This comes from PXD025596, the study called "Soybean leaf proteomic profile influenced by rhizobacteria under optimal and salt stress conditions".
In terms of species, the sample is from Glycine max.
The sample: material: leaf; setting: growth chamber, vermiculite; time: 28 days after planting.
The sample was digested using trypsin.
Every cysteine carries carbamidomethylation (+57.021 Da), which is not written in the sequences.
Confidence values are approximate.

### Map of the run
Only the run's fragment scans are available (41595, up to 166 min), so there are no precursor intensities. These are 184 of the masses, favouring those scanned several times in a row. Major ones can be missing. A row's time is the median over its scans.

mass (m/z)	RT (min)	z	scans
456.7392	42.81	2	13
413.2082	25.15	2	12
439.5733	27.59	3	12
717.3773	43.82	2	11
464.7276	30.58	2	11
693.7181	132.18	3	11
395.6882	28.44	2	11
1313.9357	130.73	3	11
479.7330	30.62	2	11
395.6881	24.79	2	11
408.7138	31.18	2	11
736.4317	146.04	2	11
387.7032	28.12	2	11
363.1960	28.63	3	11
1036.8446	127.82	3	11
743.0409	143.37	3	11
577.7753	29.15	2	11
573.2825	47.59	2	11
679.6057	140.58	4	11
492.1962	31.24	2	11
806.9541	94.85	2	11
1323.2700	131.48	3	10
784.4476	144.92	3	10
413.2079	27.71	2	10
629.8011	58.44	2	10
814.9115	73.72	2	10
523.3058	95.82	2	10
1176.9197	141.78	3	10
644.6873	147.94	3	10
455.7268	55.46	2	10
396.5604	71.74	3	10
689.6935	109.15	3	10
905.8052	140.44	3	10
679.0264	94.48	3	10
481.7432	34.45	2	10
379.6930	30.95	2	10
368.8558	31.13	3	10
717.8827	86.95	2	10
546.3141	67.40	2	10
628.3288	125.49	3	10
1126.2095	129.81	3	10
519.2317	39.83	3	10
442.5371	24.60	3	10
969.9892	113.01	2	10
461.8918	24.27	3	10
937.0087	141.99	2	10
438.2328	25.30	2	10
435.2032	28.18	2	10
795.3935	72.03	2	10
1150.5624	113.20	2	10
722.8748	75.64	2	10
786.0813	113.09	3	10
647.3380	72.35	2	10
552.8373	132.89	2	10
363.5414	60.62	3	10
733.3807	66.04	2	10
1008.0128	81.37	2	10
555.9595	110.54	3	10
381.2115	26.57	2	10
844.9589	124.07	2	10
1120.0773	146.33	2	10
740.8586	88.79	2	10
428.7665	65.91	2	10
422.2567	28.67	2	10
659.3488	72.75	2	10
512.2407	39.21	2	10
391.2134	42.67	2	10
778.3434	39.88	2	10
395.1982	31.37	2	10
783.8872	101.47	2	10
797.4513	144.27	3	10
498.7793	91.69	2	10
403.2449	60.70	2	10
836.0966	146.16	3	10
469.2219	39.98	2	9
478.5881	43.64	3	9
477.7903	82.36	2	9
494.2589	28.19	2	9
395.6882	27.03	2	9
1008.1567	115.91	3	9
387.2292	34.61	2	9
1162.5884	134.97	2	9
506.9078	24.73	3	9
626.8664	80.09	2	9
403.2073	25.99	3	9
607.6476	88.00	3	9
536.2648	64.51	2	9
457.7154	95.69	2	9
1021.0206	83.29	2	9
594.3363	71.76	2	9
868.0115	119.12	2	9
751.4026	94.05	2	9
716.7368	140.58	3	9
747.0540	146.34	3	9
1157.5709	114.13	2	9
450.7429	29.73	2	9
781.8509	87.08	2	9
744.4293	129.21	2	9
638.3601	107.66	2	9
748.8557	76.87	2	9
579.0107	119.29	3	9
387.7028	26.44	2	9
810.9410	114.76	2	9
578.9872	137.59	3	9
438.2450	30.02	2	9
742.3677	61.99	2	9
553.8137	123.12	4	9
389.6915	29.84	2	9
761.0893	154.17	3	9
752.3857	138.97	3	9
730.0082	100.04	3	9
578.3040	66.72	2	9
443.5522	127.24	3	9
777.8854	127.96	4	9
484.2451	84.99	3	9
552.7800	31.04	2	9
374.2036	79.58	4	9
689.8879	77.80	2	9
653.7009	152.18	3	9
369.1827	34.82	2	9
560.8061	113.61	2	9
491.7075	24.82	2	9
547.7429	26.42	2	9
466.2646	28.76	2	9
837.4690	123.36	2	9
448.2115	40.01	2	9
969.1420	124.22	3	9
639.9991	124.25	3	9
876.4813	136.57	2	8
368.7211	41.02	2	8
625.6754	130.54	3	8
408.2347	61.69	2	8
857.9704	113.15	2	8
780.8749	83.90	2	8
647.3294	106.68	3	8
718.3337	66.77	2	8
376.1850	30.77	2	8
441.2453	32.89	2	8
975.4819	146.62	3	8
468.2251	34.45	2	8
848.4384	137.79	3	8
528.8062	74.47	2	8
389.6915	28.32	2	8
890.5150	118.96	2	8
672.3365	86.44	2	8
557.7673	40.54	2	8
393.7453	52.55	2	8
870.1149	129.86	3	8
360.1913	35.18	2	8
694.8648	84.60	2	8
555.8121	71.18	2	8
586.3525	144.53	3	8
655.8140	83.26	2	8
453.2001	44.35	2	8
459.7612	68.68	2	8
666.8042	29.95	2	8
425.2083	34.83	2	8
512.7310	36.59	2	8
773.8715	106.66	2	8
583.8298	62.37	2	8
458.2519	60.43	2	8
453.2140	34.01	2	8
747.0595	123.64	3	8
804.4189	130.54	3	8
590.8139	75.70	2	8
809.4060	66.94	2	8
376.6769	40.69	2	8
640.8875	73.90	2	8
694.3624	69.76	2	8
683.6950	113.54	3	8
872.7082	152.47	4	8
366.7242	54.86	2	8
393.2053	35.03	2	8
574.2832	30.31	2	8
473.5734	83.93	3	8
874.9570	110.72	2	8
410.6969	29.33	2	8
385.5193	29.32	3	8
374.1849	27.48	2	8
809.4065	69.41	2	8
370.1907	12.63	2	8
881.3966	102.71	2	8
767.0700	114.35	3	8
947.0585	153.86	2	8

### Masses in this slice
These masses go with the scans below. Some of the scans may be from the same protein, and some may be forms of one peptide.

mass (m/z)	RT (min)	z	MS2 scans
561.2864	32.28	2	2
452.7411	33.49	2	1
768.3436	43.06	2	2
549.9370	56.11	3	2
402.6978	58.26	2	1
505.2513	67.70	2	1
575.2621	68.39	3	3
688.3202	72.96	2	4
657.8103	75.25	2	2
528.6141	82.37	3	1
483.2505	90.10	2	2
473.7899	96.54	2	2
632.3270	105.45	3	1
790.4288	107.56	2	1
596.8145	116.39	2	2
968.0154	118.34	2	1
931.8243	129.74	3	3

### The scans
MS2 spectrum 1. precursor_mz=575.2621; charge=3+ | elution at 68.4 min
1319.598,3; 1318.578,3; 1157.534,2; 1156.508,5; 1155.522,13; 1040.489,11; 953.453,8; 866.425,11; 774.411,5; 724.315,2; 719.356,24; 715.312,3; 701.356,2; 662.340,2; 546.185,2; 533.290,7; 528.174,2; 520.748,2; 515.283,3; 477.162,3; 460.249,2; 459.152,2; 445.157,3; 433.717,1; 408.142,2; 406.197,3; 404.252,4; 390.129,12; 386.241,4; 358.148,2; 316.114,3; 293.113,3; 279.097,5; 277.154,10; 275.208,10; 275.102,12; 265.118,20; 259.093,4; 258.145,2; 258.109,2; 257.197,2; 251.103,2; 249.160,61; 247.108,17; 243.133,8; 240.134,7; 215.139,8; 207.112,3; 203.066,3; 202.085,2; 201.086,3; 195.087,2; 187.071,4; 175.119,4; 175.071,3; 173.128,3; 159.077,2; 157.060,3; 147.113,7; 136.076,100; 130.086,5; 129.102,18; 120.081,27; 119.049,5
Interpreted peaks:
imm(Y): 136.076
a2: 249.160
imm(F): 120.081
y6: 719.356
int. EY-CO: 265.118
y1-H2O: 129.102
y10: 1155.522
int. EY-H2O: 275.102
int. EYD-H2O: 390.129
y7: 866.425
y9: 1040.489
b2: 277.154
y2: 275.208
int. IE: 243.133
y8: 953.453
int. IE-CO: 215.139
y1: 147.113
y4: 533.290
int. YD: 279.097
y1-NH3: 130.086
y3: 404.252
y3-H2O: 386.241
int. GE: 187.071
int. EE: 259.093
int. SS-H2O: 157.060
y12-H2O++: 715.312
int. DS: 203.066
y11: 1318.578
y4-H2O: 515.283
int. SS: 175.071
int. GEE: 316.114
b3: 406.197
int. GEEE: 445.157
int. EY: 293.113
y5: 662.340
y2-H2O: 257.197
int. YD-CO: 251.103
y12++: 724.315
int. EYD: 408.142
y9++: 520.748
y4-H2O++: 258.145
int. GE-CO: 159.077
y7++: 433.717
Match: YIEYDSSFGEEEKK
Assignment confidence: 0.99

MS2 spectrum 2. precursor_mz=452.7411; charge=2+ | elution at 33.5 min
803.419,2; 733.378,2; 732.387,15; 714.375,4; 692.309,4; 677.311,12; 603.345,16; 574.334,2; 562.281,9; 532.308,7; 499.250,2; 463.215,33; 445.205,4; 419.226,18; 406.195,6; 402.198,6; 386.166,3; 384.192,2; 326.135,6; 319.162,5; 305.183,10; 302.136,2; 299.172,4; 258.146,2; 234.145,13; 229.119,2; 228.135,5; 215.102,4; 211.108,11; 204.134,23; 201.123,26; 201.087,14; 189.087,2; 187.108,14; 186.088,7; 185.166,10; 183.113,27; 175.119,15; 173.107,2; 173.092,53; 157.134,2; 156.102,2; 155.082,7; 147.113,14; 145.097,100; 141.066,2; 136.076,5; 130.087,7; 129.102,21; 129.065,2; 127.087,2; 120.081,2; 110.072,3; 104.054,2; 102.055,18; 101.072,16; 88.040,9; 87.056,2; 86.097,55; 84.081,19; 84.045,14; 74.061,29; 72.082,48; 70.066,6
Interpreted peaks:
a2: 145.097
imm(L/I): 86.097
b2: 173.092
a1: 74.061
y1-H2O: 129.102
imm(K-NH3): 84.081
imm(E): 102.055
y4: 419.226
y6: 603.345
y7: 732.387
y1: 147.113
int. AE: 201.087
imm(E-H2O): 84.045
y2: 234.145
y3: 305.183
y5: 532.308
int. NA: 186.088
b2-H2O: 155.082
y1-NH3: 130.087
y4-NH3: 402.198
int. IN: 228.135
y7-H2O: 714.375
int. AIN: 299.172
b3: 302.136
y8: 803.419
imm(N): 87.056
y5-NH3++: 258.146
Match: TAEAINASK
Assignment confidence: 0.99
Probable second peptide in the scan: EVDVGSDGK (2+), giving y2 204.134, b2 229.119, y3 319.162, y4 406.195, y5 463.215, y6 562.281, y7 677.311

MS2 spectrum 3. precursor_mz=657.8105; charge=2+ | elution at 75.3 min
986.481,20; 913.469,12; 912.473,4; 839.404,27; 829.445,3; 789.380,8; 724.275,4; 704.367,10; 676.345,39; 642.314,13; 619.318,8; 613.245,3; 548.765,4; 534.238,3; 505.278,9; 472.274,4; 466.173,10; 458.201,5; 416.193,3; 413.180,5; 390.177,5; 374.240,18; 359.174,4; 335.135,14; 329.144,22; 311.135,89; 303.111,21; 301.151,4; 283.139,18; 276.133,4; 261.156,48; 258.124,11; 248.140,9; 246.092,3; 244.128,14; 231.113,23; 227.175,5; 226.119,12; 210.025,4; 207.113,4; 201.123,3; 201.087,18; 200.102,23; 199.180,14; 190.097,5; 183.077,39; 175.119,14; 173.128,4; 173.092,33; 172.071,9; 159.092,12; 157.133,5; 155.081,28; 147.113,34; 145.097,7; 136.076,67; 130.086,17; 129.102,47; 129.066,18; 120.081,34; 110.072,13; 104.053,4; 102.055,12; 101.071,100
Interpreted peaks:
imm(Q): 101.071
b3-H2O: 311.135
imm(Y): 136.076
y2: 261.156
y1-H2O: 129.102
y6: 676.345
b2-H2O: 183.077
imm(F): 120.081
y1: 147.113
a2: 173.092
y7: 839.404
int. AQ: 200.102
b3: 329.144
int. GNM: 303.111
y8: 986.481
b2: 201.087
y3: 374.240
y1-NH3: 130.086
int. YGN: 335.135
y2-NH3: 244.128
a1: 102.055
int. YGNM: 466.173
int. QF-CO: 248.140
int. GN: 172.071
y4: 505.278
y5: 619.318
b4-H2O: 458.201
imm(M): 104.053
int. QF: 276.133
a3: 301.151
int. NMI: 359.174
int. NM: 246.092
int. GNMI: 416.193
Match: EAQFYGNMINK
Assignment confidence: 0.99

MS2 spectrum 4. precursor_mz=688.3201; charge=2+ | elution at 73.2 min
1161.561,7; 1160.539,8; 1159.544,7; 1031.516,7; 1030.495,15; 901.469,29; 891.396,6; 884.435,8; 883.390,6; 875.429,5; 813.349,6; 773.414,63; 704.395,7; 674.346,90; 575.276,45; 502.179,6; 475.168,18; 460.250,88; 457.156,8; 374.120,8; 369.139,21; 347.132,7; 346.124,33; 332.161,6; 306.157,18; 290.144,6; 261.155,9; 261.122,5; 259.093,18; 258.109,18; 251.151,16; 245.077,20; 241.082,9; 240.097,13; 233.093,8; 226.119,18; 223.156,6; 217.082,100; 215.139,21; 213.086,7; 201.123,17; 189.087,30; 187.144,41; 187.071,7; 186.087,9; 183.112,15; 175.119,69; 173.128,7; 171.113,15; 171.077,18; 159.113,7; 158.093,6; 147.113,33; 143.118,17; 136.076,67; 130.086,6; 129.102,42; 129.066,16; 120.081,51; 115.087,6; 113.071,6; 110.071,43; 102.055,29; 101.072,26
Interpreted peaks:
b2: 217.082
y6: 674.346
y4: 460.250
y1: 175.119
y7: 773.414
y5: 575.276
b3: 346.124
a2: 189.087
imm(E): 102.055
y8: 901.469
imm(Q): 101.072
int. DE: 245.077
int. EE: 259.093
int. EQ: 258.109
b4: 475.168
int. GL-CO: 143.118
int. GL: 171.113
int. EQ-H2O: 240.097
int. EE-H2O: 241.082
b4-H2O: 457.156
int. DEE: 374.120
y1-NH3: 158.093
y2: 290.144
int. DEEQ: 502.179
Match: TDEEQVVDGLDR
Assignment confidence: 0.99

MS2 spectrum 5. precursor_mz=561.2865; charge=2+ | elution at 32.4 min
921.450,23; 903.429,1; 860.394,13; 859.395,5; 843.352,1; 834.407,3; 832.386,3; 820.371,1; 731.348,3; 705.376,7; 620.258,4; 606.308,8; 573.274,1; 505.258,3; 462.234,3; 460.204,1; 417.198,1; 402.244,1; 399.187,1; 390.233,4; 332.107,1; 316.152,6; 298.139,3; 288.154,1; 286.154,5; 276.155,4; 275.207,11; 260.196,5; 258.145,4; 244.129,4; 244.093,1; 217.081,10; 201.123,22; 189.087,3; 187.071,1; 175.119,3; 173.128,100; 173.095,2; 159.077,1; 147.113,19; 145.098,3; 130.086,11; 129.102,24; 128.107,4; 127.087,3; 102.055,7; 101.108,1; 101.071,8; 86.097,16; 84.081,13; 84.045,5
Interpreted peaks:
a2: 173.128
y1-H2O: 129.102
y8: 921.450
b2: 201.123
y1: 147.113
imm(K-NH3): 84.081
y2: 275.207
y1-NH3: 130.086
int. SE: 217.081
y5: 606.308
imm(E): 102.055
y6: 705.376
int. VSE: 316.152
imm(E-H2O): 84.045
y3: 390.233
int. DK: 244.129
int. SE-CO: 189.087
y4: 505.258
int. VSE-H2O: 298.139
b3: 288.154
int. TDD: 332.107
b4-H2O: 399.187
b4: 417.198
int. TDDK: 460.204
imm(K): 101.108
Match: TVSEVTDDKK
Assignment confidence: 0.99

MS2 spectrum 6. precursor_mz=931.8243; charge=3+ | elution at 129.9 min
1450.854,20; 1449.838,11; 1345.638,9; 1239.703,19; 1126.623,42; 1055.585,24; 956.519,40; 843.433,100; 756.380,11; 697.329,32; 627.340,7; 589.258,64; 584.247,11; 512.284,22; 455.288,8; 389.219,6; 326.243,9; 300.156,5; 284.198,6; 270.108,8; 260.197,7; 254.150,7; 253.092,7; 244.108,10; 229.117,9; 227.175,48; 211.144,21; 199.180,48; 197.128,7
Interpreted peaks:
y7: 843.433
int. PVGYGD: 589.258
a2: 199.180
b2: 227.175
y10: 1126.623
y8: 956.519
int. PSFHDI: 697.329
y9: 1055.585
y4: 512.284
int. PL: 211.144
y11: 1239.703
y13: 1449.838
int. PSFHD: 584.247
b7: 756.380
b3: 326.243
int. VE: 229.117
int. GDP: 270.108
b4: 455.288
b6: 627.340
int. PV: 197.128
y2: 260.197
int. HD: 253.092
int. PVG: 254.150
int. IAV: 284.198
Match: LLVEDGEPVGYGDPLIAVLPSFHDIK
Assignment confidence: 0.99

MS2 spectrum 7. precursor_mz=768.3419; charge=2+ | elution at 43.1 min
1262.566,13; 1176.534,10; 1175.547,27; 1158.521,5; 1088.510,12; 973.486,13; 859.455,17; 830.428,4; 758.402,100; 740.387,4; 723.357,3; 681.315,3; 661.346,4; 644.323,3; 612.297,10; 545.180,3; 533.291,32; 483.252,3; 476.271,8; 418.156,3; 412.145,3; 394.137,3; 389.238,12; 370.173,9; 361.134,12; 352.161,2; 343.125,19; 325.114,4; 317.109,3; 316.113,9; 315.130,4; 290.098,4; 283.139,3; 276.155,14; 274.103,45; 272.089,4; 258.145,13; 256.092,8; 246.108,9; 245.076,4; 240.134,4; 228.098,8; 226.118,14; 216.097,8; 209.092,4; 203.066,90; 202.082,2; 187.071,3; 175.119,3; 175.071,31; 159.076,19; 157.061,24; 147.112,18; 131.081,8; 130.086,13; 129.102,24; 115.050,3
Interpreted peaks:
y7: 758.402
b2: 203.066
b3: 274.103
y5: 533.291
a2: 175.071
y11: 1175.547
y1-H2O: 129.102
int. AS: 159.076
b4-H2O: 343.125
y1: 147.112
y8: 859.455
int. PQ: 226.118
y2: 276.155
y2-H2O: 258.145
y9: 973.486
y1-NH3: 130.086
y12: 1262.566
y10: 1088.510
y3: 389.238
b4: 361.134
int. PQGSLE: 612.297
a3: 246.108
int. PQGS: 370.173
int. NT: 216.097
y4: 476.271
int. AS-CO: 131.081
b3-H2O: 256.092
y11-NH3: 1158.521
int. SSD: 290.098
y7-H2O: 740.387
int. SSD-H2O: 272.089
y6: 661.346
int. SDNT: 418.156
int. SDN: 317.109
int. PQG: 283.139
int. DA: 187.071
y6-NH3: 644.323
b6-H2O: 545.180
int. PQGSL: 483.252
Match: SDASSDNTPQGSLEK
Assignment confidence: 0.99

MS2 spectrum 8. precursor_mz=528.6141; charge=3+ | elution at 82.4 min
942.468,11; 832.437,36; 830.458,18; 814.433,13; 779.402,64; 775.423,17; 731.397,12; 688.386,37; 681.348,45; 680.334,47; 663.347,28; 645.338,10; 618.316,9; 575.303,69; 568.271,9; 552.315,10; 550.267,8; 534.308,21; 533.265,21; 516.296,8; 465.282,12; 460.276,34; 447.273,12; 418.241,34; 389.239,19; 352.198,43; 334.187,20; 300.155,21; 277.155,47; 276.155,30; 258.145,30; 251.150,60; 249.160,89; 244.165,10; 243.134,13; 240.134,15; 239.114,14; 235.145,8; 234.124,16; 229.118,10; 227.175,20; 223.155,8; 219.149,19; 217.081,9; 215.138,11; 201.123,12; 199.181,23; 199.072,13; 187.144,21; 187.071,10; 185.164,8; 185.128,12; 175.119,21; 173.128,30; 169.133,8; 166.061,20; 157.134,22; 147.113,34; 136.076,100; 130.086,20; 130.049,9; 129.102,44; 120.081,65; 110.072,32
Interpreted peaks:
y5: 575.303
b2: 251.150
y1-H2O: 129.102
b3: 352.198
y6: 688.386
y8: 832.437
y4: 460.276
y1: 147.113
imm(H): 110.072
y2: 276.155
y2-H2O: 258.145
b6-H2O: 663.347
int. LDA: 300.155
b5-H2O: 534.308
y1-NH3: 130.086
b3-H2O: 334.187
y3: 389.239
y7: 775.423
y8-H2O: 814.433
b4: 465.282
b4-H2O: 447.273
b5: 552.315
a2: 223.155
Match: IHTISEAGSLDALEK
Assignment confidence: 0.99

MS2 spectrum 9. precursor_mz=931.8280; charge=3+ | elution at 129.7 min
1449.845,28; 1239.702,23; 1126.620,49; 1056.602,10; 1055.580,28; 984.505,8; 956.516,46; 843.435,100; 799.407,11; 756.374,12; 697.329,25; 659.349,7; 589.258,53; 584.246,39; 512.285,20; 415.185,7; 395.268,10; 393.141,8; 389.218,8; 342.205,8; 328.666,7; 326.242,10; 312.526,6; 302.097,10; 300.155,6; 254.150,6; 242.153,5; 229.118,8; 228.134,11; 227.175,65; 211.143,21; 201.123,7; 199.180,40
The same precursor as scan 6 and at about the same time. Shared peaks include scan 6's b7, y4, y7, y8, y9, y10, y11 and y13.
Interpreted peaks:
y7: 843.435
b2: 227.175
int. PVGYGD: 589.258
y10: 1126.620
y8: 956.516
a2: 199.180
int. PSFHD: 584.246
y13: 1449.845
y9: 1055.580
int. PSFHDI: 697.329
y11: 1239.702
int. PL: 211.143
y4: 512.285
b7: 756.374
int. EDG: 302.097
b3: 326.242
int. GYGD: 393.141
int. VE: 229.118
int. VE-CO: 201.123
y5: 659.349
int. PVG: 254.150
Match: LLVEDGEPVGYGDPLIAVLPSFHDIK
Assignment confidence: 0.90

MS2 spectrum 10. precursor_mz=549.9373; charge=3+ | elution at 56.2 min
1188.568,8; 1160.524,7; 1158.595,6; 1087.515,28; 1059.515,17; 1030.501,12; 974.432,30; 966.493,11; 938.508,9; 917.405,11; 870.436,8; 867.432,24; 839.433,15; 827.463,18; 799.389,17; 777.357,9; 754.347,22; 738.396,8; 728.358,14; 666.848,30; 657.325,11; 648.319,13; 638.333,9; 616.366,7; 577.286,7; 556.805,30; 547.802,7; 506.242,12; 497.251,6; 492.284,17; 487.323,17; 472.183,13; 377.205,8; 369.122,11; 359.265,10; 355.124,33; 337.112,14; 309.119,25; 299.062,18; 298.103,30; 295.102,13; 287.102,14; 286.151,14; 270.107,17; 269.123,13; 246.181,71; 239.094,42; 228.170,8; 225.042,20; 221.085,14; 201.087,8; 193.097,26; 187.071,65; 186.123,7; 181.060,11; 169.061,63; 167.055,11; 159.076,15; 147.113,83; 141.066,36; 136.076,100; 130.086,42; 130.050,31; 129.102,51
Interpreted peaks:
imm(Y): 136.076
y1: 147.113
y2: 246.181
b2: 187.071
b2-H2O: 169.061
y1-H2O: 129.102
y1-NH3: 130.086
b4-H2O: 355.124
b3-H2O: 298.103
y10++: 556.805
y12++: 666.848
y8: 827.463
y5: 487.323
y9++: 492.284
a2: 159.076
int. ER: 286.151
y3: 359.265
y11++: 638.333
y2-H2O: 228.170
y6: 616.366
y10-H2O++: 547.802
Match: EGEGYERPNEGAIVK
Assignment confidence: 0.99
Probable second peptide in the scan: LREEEAAAEAAETEK (3+), giving y3 377.205, y4 506.242, y5 577.286, y6 648.319, b6 728.358, y7 777.357, b7 799.389

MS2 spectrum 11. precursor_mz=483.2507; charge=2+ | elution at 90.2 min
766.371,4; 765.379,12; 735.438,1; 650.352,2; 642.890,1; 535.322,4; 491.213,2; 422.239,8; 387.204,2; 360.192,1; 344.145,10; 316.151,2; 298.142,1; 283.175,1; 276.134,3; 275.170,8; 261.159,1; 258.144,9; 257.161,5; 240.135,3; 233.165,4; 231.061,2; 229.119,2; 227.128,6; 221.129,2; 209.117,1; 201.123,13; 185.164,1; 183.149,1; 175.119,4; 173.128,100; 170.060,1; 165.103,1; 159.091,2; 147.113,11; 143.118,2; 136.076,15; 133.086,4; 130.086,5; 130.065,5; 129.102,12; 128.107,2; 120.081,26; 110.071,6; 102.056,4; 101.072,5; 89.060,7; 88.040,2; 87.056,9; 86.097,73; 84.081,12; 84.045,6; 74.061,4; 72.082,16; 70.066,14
Interpreted peaks:
a2: 173.128
imm(L/I): 86.097
imm(F): 120.081
b2: 201.123
y1-H2O: 129.102
y6: 765.379
imm(K-NH3): 84.081
y1: 147.113
int. LDD: 344.145
y2-NH3: 258.144
y2: 275.170
y3: 422.239
imm(Q-NH3): 84.045
y2-H2O: 257.161
y1-NH3: 130.086
imm(Q): 101.072
int. LF-CO: 233.165
y4: 535.322
int. FQ: 276.134
y5: 650.352
int. LD: 229.119
imm(D): 88.040
int. DDLF: 491.213
int. DD: 231.061
b3: 316.151
int. LF: 261.159
b3-H2O: 298.142
Match: SLDDLFQK
Assignment confidence: 0.98

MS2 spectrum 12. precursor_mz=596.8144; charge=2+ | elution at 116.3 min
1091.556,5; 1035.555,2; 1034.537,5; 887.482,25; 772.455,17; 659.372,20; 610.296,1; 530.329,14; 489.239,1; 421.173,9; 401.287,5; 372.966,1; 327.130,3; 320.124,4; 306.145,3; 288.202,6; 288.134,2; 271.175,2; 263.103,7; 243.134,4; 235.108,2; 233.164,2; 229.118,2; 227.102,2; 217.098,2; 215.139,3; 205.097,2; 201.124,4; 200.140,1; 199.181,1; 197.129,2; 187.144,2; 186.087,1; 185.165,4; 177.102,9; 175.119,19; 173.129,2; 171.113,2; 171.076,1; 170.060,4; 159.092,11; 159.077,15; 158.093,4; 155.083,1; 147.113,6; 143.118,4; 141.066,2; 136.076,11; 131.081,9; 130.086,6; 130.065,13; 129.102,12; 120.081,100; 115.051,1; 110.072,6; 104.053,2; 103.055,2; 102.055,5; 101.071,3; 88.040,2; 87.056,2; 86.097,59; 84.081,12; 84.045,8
Interpreted peaks:
imm(F): 120.081
imm(L/I): 86.097
y7: 887.482
y5: 659.372
y1: 175.119
y6: 772.455
b2: 159.077
y4: 530.329
int. GF-CO: 177.102
a2: 131.081
b4: 421.173
imm(E-H2O): 84.045
int. FD: 263.103
y2: 288.202
y3: 401.287
imm(E): 102.055
y1-NH3: 158.093
int. LE: 243.134
int. DL-CO: 201.124
int. GFD: 320.124
b3: 306.145
int. LE-CO: 215.139
int. GF: 205.097
int. DL: 229.118
y2-NH3: 271.175
int. FD-CO: 235.108
imm(D): 88.040
b3-H2O: 288.134
b2-H2O: 141.066
Match: TGFDLEEILR
Assignment confidence: 0.99

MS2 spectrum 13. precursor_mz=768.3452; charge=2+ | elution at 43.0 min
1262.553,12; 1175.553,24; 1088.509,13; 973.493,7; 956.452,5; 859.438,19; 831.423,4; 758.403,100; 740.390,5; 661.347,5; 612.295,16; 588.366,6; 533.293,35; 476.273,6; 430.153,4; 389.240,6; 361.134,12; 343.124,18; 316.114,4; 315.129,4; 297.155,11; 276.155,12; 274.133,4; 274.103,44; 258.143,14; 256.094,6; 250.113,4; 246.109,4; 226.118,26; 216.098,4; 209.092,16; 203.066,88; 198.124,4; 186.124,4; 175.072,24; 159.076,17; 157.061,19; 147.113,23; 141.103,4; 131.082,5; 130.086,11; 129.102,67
Same precursor as scan 7 and at about the same time. The peaks in common include scan 7's y3, y4, y5, y6, y7, y9, y10 and y11.
Interpreted peaks:
y7: 758.403
b2: 203.066
y1-H2O: 129.102
b3: 274.103
y5: 533.293
int. PQ: 226.118
a2: 175.072
y11: 1175.553
y1: 147.113
b4-H2O: 343.124
int. AS: 159.076
int. PQGSLE: 612.295
y2-H2O: 258.143
y10: 1088.509
b4: 361.134
y2: 276.155
y1-NH3: 130.086
y9: 973.493
b3-H2O: 256.094
y3: 389.240
y4: 476.273
int. AS-CO: 131.082
y7-H2O: 740.390
y6: 661.347
int. NT: 216.098
b5-H2O: 430.153
int. PQ-CO: 198.124
a3: 246.109
Match: SDASSDNTPQGSLEK
Assignment confidence: 0.99

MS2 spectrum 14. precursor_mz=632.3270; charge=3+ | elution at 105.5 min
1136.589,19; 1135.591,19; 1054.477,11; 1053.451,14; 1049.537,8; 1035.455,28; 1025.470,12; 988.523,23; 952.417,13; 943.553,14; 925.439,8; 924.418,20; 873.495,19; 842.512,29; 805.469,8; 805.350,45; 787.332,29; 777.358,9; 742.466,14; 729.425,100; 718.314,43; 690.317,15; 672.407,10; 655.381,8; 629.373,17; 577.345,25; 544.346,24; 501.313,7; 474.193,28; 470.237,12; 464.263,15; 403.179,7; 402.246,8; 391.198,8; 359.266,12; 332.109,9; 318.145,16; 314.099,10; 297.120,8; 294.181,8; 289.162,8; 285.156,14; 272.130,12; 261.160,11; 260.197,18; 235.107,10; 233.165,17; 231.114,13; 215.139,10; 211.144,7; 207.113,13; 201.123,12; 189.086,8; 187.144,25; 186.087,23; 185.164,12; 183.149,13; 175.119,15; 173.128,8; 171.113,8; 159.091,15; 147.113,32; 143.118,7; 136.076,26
Interpreted peaks:
y7: 729.425
b7: 805.350
b6: 718.314
y1: 147.113
b7-H2O: 787.332
y8: 842.512
b4: 474.193
b9-H2O: 1035.455
int. TL-CO: 187.144
y5: 544.346
int. GQ: 186.087
a8: 924.418
y2: 260.197
a6: 690.317
b9: 1053.451
y9: 943.553
int. GQV: 285.156
b8: 952.417
int. FS-CO: 207.113
b2: 272.130
a9: 1025.470
y3: 359.266
int. TL: 215.139
y6: 672.407
int. FS: 235.107
a7: 777.358
y6-NH3: 655.381
int. LG: 171.113
b7++: 403.179
int. LG-CO: 143.118
Match: DRDSPFSFTLGQGQVIK
Assignment confidence: 0.99

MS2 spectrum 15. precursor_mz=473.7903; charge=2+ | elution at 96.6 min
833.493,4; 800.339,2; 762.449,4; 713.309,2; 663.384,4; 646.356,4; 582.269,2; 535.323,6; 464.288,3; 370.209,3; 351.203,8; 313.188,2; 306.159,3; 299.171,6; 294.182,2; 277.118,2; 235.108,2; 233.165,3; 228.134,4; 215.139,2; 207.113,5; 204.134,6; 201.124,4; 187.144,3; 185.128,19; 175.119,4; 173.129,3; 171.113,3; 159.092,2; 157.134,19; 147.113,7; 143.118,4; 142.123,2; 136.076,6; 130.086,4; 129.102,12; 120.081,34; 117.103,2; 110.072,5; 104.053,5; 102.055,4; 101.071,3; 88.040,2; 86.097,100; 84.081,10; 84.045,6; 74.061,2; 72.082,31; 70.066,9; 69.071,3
Interpreted peaks:
imm(L/I): 86.097
imm(F): 120.081
imm(V): 72.082
a2: 157.134
b2: 185.128
y1-H2O: 129.102
imm(K-NH3): 84.081
y3: 351.203
y1: 147.113
y2: 204.134
y5: 535.323
imm(Q-NH3): 84.045
int. AVQ: 299.171
int. AV-CO: 143.118
y6-NH3: 646.356
y7: 762.449
int. VQ: 228.134
y6: 663.384
y1-NH3: 130.086
y8: 833.493
imm(Q): 101.071
y4: 464.288
int. AVQA: 370.209
int. AV: 171.113
int. QAL: 313.188
Match: IAVQALFGK
Assignment confidence: 0.99

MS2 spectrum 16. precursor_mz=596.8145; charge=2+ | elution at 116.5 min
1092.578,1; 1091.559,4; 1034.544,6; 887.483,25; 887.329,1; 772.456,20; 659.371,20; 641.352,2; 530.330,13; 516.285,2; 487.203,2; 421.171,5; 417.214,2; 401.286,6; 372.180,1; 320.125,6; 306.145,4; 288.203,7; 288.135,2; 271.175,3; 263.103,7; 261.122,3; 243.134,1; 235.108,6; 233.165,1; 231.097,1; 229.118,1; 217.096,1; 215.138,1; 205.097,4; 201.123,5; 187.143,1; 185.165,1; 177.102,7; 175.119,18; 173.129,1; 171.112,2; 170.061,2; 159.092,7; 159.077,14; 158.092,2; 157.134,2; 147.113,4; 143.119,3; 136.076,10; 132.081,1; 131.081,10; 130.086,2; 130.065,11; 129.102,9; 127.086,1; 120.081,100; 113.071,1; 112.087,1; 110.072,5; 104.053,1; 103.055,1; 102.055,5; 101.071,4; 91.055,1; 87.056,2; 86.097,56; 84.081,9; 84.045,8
Same precursor as scan 12 and at about the same time. Shared peaks include scan 12's b4, y1, y2, y3, y4, y5, y6 and y7.
Interpreted peaks:
imm(F): 120.081
imm(L/I): 86.097
y7: 887.483
y5: 659.371
y6: 772.456
y1: 175.119
b2: 159.077
y4: 530.330
a2: 131.081
imm(E-H2O): 84.045
int. GF-CO: 177.102
int. FD: 263.103
y2: 288.203
int. GFD: 320.125
y8: 1034.544
y3: 401.286
int. FD-CO: 235.108
b4: 421.171
imm(E): 102.055
int. DL-CO: 201.123
b3: 306.145
int. GF: 205.097
y2-NH3: 271.175
b3-H2O: 288.135
int. DLEE: 487.203
y1-NH3: 158.092
int. DL: 229.118
int. LE-CO: 215.138
imm(R-NH3): 112.087
int. LE: 243.134
Match: TGFDLEEILR
Assignment confidence: 0.99

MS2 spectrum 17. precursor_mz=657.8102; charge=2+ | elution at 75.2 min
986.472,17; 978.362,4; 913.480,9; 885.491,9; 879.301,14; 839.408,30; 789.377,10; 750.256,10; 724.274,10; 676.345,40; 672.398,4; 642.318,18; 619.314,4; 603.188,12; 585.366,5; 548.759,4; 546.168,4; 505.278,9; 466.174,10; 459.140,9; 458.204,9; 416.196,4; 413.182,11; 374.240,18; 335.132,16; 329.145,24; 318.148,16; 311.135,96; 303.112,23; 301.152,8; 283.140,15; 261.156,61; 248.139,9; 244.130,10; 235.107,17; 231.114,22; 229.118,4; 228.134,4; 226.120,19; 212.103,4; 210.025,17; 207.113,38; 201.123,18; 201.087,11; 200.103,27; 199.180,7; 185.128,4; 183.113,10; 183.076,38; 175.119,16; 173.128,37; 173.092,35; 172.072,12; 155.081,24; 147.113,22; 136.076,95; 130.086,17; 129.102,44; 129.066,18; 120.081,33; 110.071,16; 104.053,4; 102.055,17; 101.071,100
Same precursor as scan 3 and at about the same time. Shared peaks include scan 3's b3, y1, y2, y3, y4, y6, y7 and y8.
Interpreted peaks:
imm(Q): 101.071
b3-H2O: 311.135
imm(Y): 136.076
y2: 261.156
y1-H2O: 129.102
y6: 676.345
b2-H2O: 183.076
a2: 173.092
imm(F): 120.081
y7: 839.408
int. AQ: 200.103
b3: 329.145
int. GNM: 303.112
y1: 147.113
y3: 374.240
y1-NH3: 130.086
y8: 986.472
a1: 102.055
int. YGN: 335.132
int. GN: 172.072
b2: 201.087
y2-NH3: 244.130
int. YGNM: 466.174
y4: 505.278
b4-H2O: 458.204
a3: 301.152
imm(M): 104.053
int. GNMI: 416.196
int. IN: 228.134
Match: EAQFYGNMINK
Assignment confidence: 0.99

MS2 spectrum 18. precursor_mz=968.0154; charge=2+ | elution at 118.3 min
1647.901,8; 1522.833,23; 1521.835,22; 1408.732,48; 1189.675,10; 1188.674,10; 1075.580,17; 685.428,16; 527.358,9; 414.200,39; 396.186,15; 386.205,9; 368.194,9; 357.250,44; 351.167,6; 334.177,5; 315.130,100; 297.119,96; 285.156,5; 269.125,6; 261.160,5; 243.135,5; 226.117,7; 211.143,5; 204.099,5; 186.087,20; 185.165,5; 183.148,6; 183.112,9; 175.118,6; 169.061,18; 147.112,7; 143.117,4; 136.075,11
Interpreted peaks:
b3: 315.130
b3-H2O: 297.119
y13: 1408.732
y3: 357.250
b4: 414.200
y14 iso1: 1522.833
y14: 1521.835
int. GQ: 186.087
b2-H2O: 169.061
y10: 1075.580
y7: 685.428
b4-H2O: 396.186
imm(Y): 136.075
y11 iso1: 1189.675
y11: 1188.674
y5: 527.358
a4: 386.205
y1: 147.112
int. LP-CO: 183.148
int. IGY: 334.177
int. GQV: 285.156
int. LP: 211.143
Match: EGQVIGYLDQFGTGLPIK
Assignment confidence: 0.99

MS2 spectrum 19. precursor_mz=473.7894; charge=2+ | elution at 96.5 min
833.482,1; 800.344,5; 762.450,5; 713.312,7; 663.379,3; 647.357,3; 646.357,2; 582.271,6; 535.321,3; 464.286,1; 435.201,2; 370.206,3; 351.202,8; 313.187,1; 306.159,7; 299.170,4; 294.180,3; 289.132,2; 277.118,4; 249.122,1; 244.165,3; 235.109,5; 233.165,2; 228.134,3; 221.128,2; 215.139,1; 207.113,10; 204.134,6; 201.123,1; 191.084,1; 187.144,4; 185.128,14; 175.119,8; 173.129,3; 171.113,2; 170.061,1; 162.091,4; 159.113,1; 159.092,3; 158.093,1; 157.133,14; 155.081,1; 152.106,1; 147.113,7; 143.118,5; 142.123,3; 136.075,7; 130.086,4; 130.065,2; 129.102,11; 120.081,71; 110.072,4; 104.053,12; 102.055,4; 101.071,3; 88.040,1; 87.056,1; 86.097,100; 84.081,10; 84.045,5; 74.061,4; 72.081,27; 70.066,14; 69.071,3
The same precursor as scan 15 and at about the same time. The peaks in common include that scan's y1, y2, y3, y4, y5, y6, y7 and y8.
Interpreted peaks:
imm(L/I): 86.097
imm(F): 120.081
imm(V): 72.081
b2: 185.128
a2: 157.133
y1-H2O: 129.102
imm(K-NH3): 84.081
y3: 351.202
y1: 147.113
y2: 204.134
int. AV-CO: 143.118
imm(Q-NH3): 84.045
y7: 762.450
int. AVQ: 299.170
y1-NH3: 130.086
y5: 535.321
y6: 663.379
int. AVQA: 370.206
int. VQ: 228.134
imm(Q): 101.071
int. AV: 171.113
y6-NH3: 646.357
y4: 464.286
int. QAL: 313.187
y8: 833.482
Match: IAVQALFGK
Assignment confidence: 0.99
Probable second peptide in the scan: FSMFEMR (2+), giving y1 175.119, b2 235.109, y2 306.159, y3 435.201, y4 582.271, y5 713.312, y6 800.344

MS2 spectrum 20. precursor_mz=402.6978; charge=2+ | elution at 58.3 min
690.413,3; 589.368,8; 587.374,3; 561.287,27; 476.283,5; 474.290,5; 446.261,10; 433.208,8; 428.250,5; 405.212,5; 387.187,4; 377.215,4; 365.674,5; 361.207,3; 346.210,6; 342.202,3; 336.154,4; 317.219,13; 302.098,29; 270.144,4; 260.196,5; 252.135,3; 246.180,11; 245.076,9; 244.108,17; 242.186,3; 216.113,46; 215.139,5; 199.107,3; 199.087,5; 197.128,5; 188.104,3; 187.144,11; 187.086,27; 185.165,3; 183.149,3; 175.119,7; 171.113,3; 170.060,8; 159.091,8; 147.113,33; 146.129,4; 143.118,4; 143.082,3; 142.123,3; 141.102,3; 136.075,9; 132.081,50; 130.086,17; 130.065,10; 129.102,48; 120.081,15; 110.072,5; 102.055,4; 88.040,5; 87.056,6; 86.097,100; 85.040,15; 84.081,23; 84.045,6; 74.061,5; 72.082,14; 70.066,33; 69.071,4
Interpreted peaks:
imm(L/I): 86.097
y1-H2O: 129.102
a2: 216.113
y1: 147.113
int. DEG: 302.098
y5: 561.287
imm(K-NH3): 84.081
b2: 244.108
y1-NH3: 130.086
y3: 317.219
y4: 446.261
imm(W): 159.091
imm(E-H2O): 84.045
y6-NH3++: 365.674
imm(D): 88.040
y2: 260.196
y4-H2O: 428.250
imm(E): 102.055
y2-H2O: 242.186
Match: GWDEGIK
Assignment confidence: 0.98

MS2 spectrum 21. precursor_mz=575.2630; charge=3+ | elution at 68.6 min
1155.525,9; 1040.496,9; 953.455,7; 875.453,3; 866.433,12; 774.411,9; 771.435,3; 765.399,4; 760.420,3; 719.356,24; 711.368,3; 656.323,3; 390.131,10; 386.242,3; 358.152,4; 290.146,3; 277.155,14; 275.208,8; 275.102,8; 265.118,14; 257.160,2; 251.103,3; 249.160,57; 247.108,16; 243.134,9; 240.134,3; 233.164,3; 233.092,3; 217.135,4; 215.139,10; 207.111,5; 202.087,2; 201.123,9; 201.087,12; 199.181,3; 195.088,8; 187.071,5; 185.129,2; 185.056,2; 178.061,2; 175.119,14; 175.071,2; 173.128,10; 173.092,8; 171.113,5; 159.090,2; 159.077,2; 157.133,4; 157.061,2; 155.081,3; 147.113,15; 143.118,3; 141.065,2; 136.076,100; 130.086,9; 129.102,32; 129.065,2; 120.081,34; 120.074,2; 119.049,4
Same precursor as scan 1 and at about the same time. Shared peaks include scan 1's b2, y1, y2, y6, y7, y8, y9 and y10.
Interpreted peaks:
imm(Y): 136.076
a2: 249.160
imm(F): 120.081
y1-H2O: 129.102
y6: 719.356
y1: 147.113
b2: 277.155
y7: 866.433
int. IE-CO: 215.139
y9: 1040.496
int. IE: 243.134
y1-NH3: 130.086
y10: 1155.525
y2: 275.208
y8: 953.455
int. GE: 187.071
y3-H2O: 386.242
int. SS: 175.071
int. GE-CO: 159.077
int. SS-H2O: 157.061
Match: YIEYDSSFGEEEKK
Assignment confidence: 0.99

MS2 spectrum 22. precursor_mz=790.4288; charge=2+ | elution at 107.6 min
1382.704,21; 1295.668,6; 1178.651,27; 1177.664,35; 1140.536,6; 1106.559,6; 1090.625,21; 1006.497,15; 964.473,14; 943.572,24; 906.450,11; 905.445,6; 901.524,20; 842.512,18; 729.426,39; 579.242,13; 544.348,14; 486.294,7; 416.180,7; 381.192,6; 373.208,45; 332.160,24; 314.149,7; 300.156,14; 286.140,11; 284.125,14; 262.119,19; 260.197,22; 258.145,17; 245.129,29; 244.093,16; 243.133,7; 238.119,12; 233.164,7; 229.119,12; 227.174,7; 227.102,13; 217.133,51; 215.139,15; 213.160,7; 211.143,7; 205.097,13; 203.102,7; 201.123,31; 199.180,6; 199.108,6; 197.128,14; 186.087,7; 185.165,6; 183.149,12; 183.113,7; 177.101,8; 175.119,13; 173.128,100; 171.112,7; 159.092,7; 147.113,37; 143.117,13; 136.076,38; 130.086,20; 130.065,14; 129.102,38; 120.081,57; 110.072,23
Interpreted peaks:
imm(F): 120.081
y7: 729.426
y1-H2O: 129.102
y1: 147.113
y11: 1177.664
int. PFS: 332.160
y9: 943.572
y2: 260.197
y10: 1090.625
y1-NH3: 130.086
y8: 842.512
y5: 544.348
b3-H2O: 238.119
int. PFS-H2O: 314.149
Match: GTPFSFTLGQGQVIK
Assignment confidence: 0.99

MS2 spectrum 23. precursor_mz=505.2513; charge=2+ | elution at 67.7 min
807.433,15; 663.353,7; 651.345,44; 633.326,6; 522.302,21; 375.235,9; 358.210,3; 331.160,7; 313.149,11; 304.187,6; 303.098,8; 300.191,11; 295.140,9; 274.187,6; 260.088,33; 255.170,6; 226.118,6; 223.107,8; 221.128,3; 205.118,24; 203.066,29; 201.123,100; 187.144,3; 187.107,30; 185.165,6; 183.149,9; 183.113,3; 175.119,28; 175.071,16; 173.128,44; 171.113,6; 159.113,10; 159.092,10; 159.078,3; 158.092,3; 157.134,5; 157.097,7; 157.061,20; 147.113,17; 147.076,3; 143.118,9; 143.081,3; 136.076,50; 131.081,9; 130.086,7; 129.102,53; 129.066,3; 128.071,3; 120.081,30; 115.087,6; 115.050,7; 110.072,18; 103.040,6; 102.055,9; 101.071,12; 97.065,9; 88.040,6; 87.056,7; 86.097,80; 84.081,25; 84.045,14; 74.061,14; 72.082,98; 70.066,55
Interpreted peaks:
imm(V): 72.082
y5: 651.345
b3: 260.088
imm(F): 120.081
b2: 203.066
y1: 175.119
y4: 522.302
a2: 175.071
y7: 807.433
imm(T): 74.061
imm(E-H2O): 84.045
imm(E): 102.055
y3: 375.235
y2: 274.187
imm(D): 88.040
y1-NH3: 158.092
y3-NH3: 358.210
Match: SDGVEFTVR
Assignment confidence: 0.99

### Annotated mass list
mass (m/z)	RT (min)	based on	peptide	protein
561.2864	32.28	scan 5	TVSEVTDDKK	peptidylprolyl isomerase (I1KZ20)
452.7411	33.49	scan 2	TAEAINASK	Lipoyl-binding domain-containing protein (I1LMV4)
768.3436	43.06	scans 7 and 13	SDASSDNTPQGSLEK	Lipoyl-binding domain-containing protein (I1LMV4)
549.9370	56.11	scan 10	EGEGYERPNEGAIVK	peptidylprolyl isomerase (I1KZ20)
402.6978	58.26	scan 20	GWDEGIK	peptidylprolyl isomerase (I1KZ20)
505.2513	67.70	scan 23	SDGVEFTVR	peptidylprolyl isomerase (I1KZ20)
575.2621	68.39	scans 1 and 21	YIEYDSSFGEEEKK	peptidylprolyl isomerase (I1KZ20)
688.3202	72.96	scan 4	TDEEQVVDGLDR	peptidylprolyl isomerase (I1KZ20)
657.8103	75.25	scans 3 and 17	EAQFYGNMINK	peptidylprolyl isomerase (I1KZ20)
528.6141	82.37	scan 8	IHTISEAGSLDALEK	Armadillo-like repeats domain-containing protein (I1J414)
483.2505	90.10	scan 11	SLDDLFQK	Armadillo-like repeats domain-containing protein (I1J414)
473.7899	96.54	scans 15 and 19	IAVQALFGK	Armadillo-like repeats domain-containing protein (I1J414)
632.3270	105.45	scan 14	DRDSPFSFTLGQGQVIK	peptidylprolyl isomerase (I1KZ20)
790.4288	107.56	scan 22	GTPFSFTLGQGQVIK	a variant or close relative of peptidylprolyl isomerase (I1KZ20)
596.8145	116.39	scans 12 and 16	TGFDLEEILR	Armadillo-like repeats domain-containing protein (I1J414)
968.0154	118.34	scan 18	EGQVIGYLDQFGTGLPIK	Lipoyl-binding domain-containing protein (I1LMV4)
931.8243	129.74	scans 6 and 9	LLVEDGEPVGYGDPLIAVLPSFHDIK	Lipoyl-binding domain-containing protein (I1LMV4)

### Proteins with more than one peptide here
- Scans 1, 3, 4, 5, 10, 14, 17, 20, 21, 22 and 23: 9 peptides of peptidylprolyl isomerase (LOC100812632, I1KZ20) or of its close relatives.
- Scans 2, 6, 7, 9, 13 and 18: 4 peptides of Lipoyl-binding domain-containing protein (LOC100809495, I1LMV4). These scans cover residues 77-100, 245-262 and 272-297 of its 297 residues.
- Scans 8, 11, 12, 15, 16 and 19: 4 peptides of Armadillo-like repeats domain-containing protein (LOC100804019, I1J414). These scans cover residues 172-179, 196-205, 273-281 and 316-330 of its 348 residues.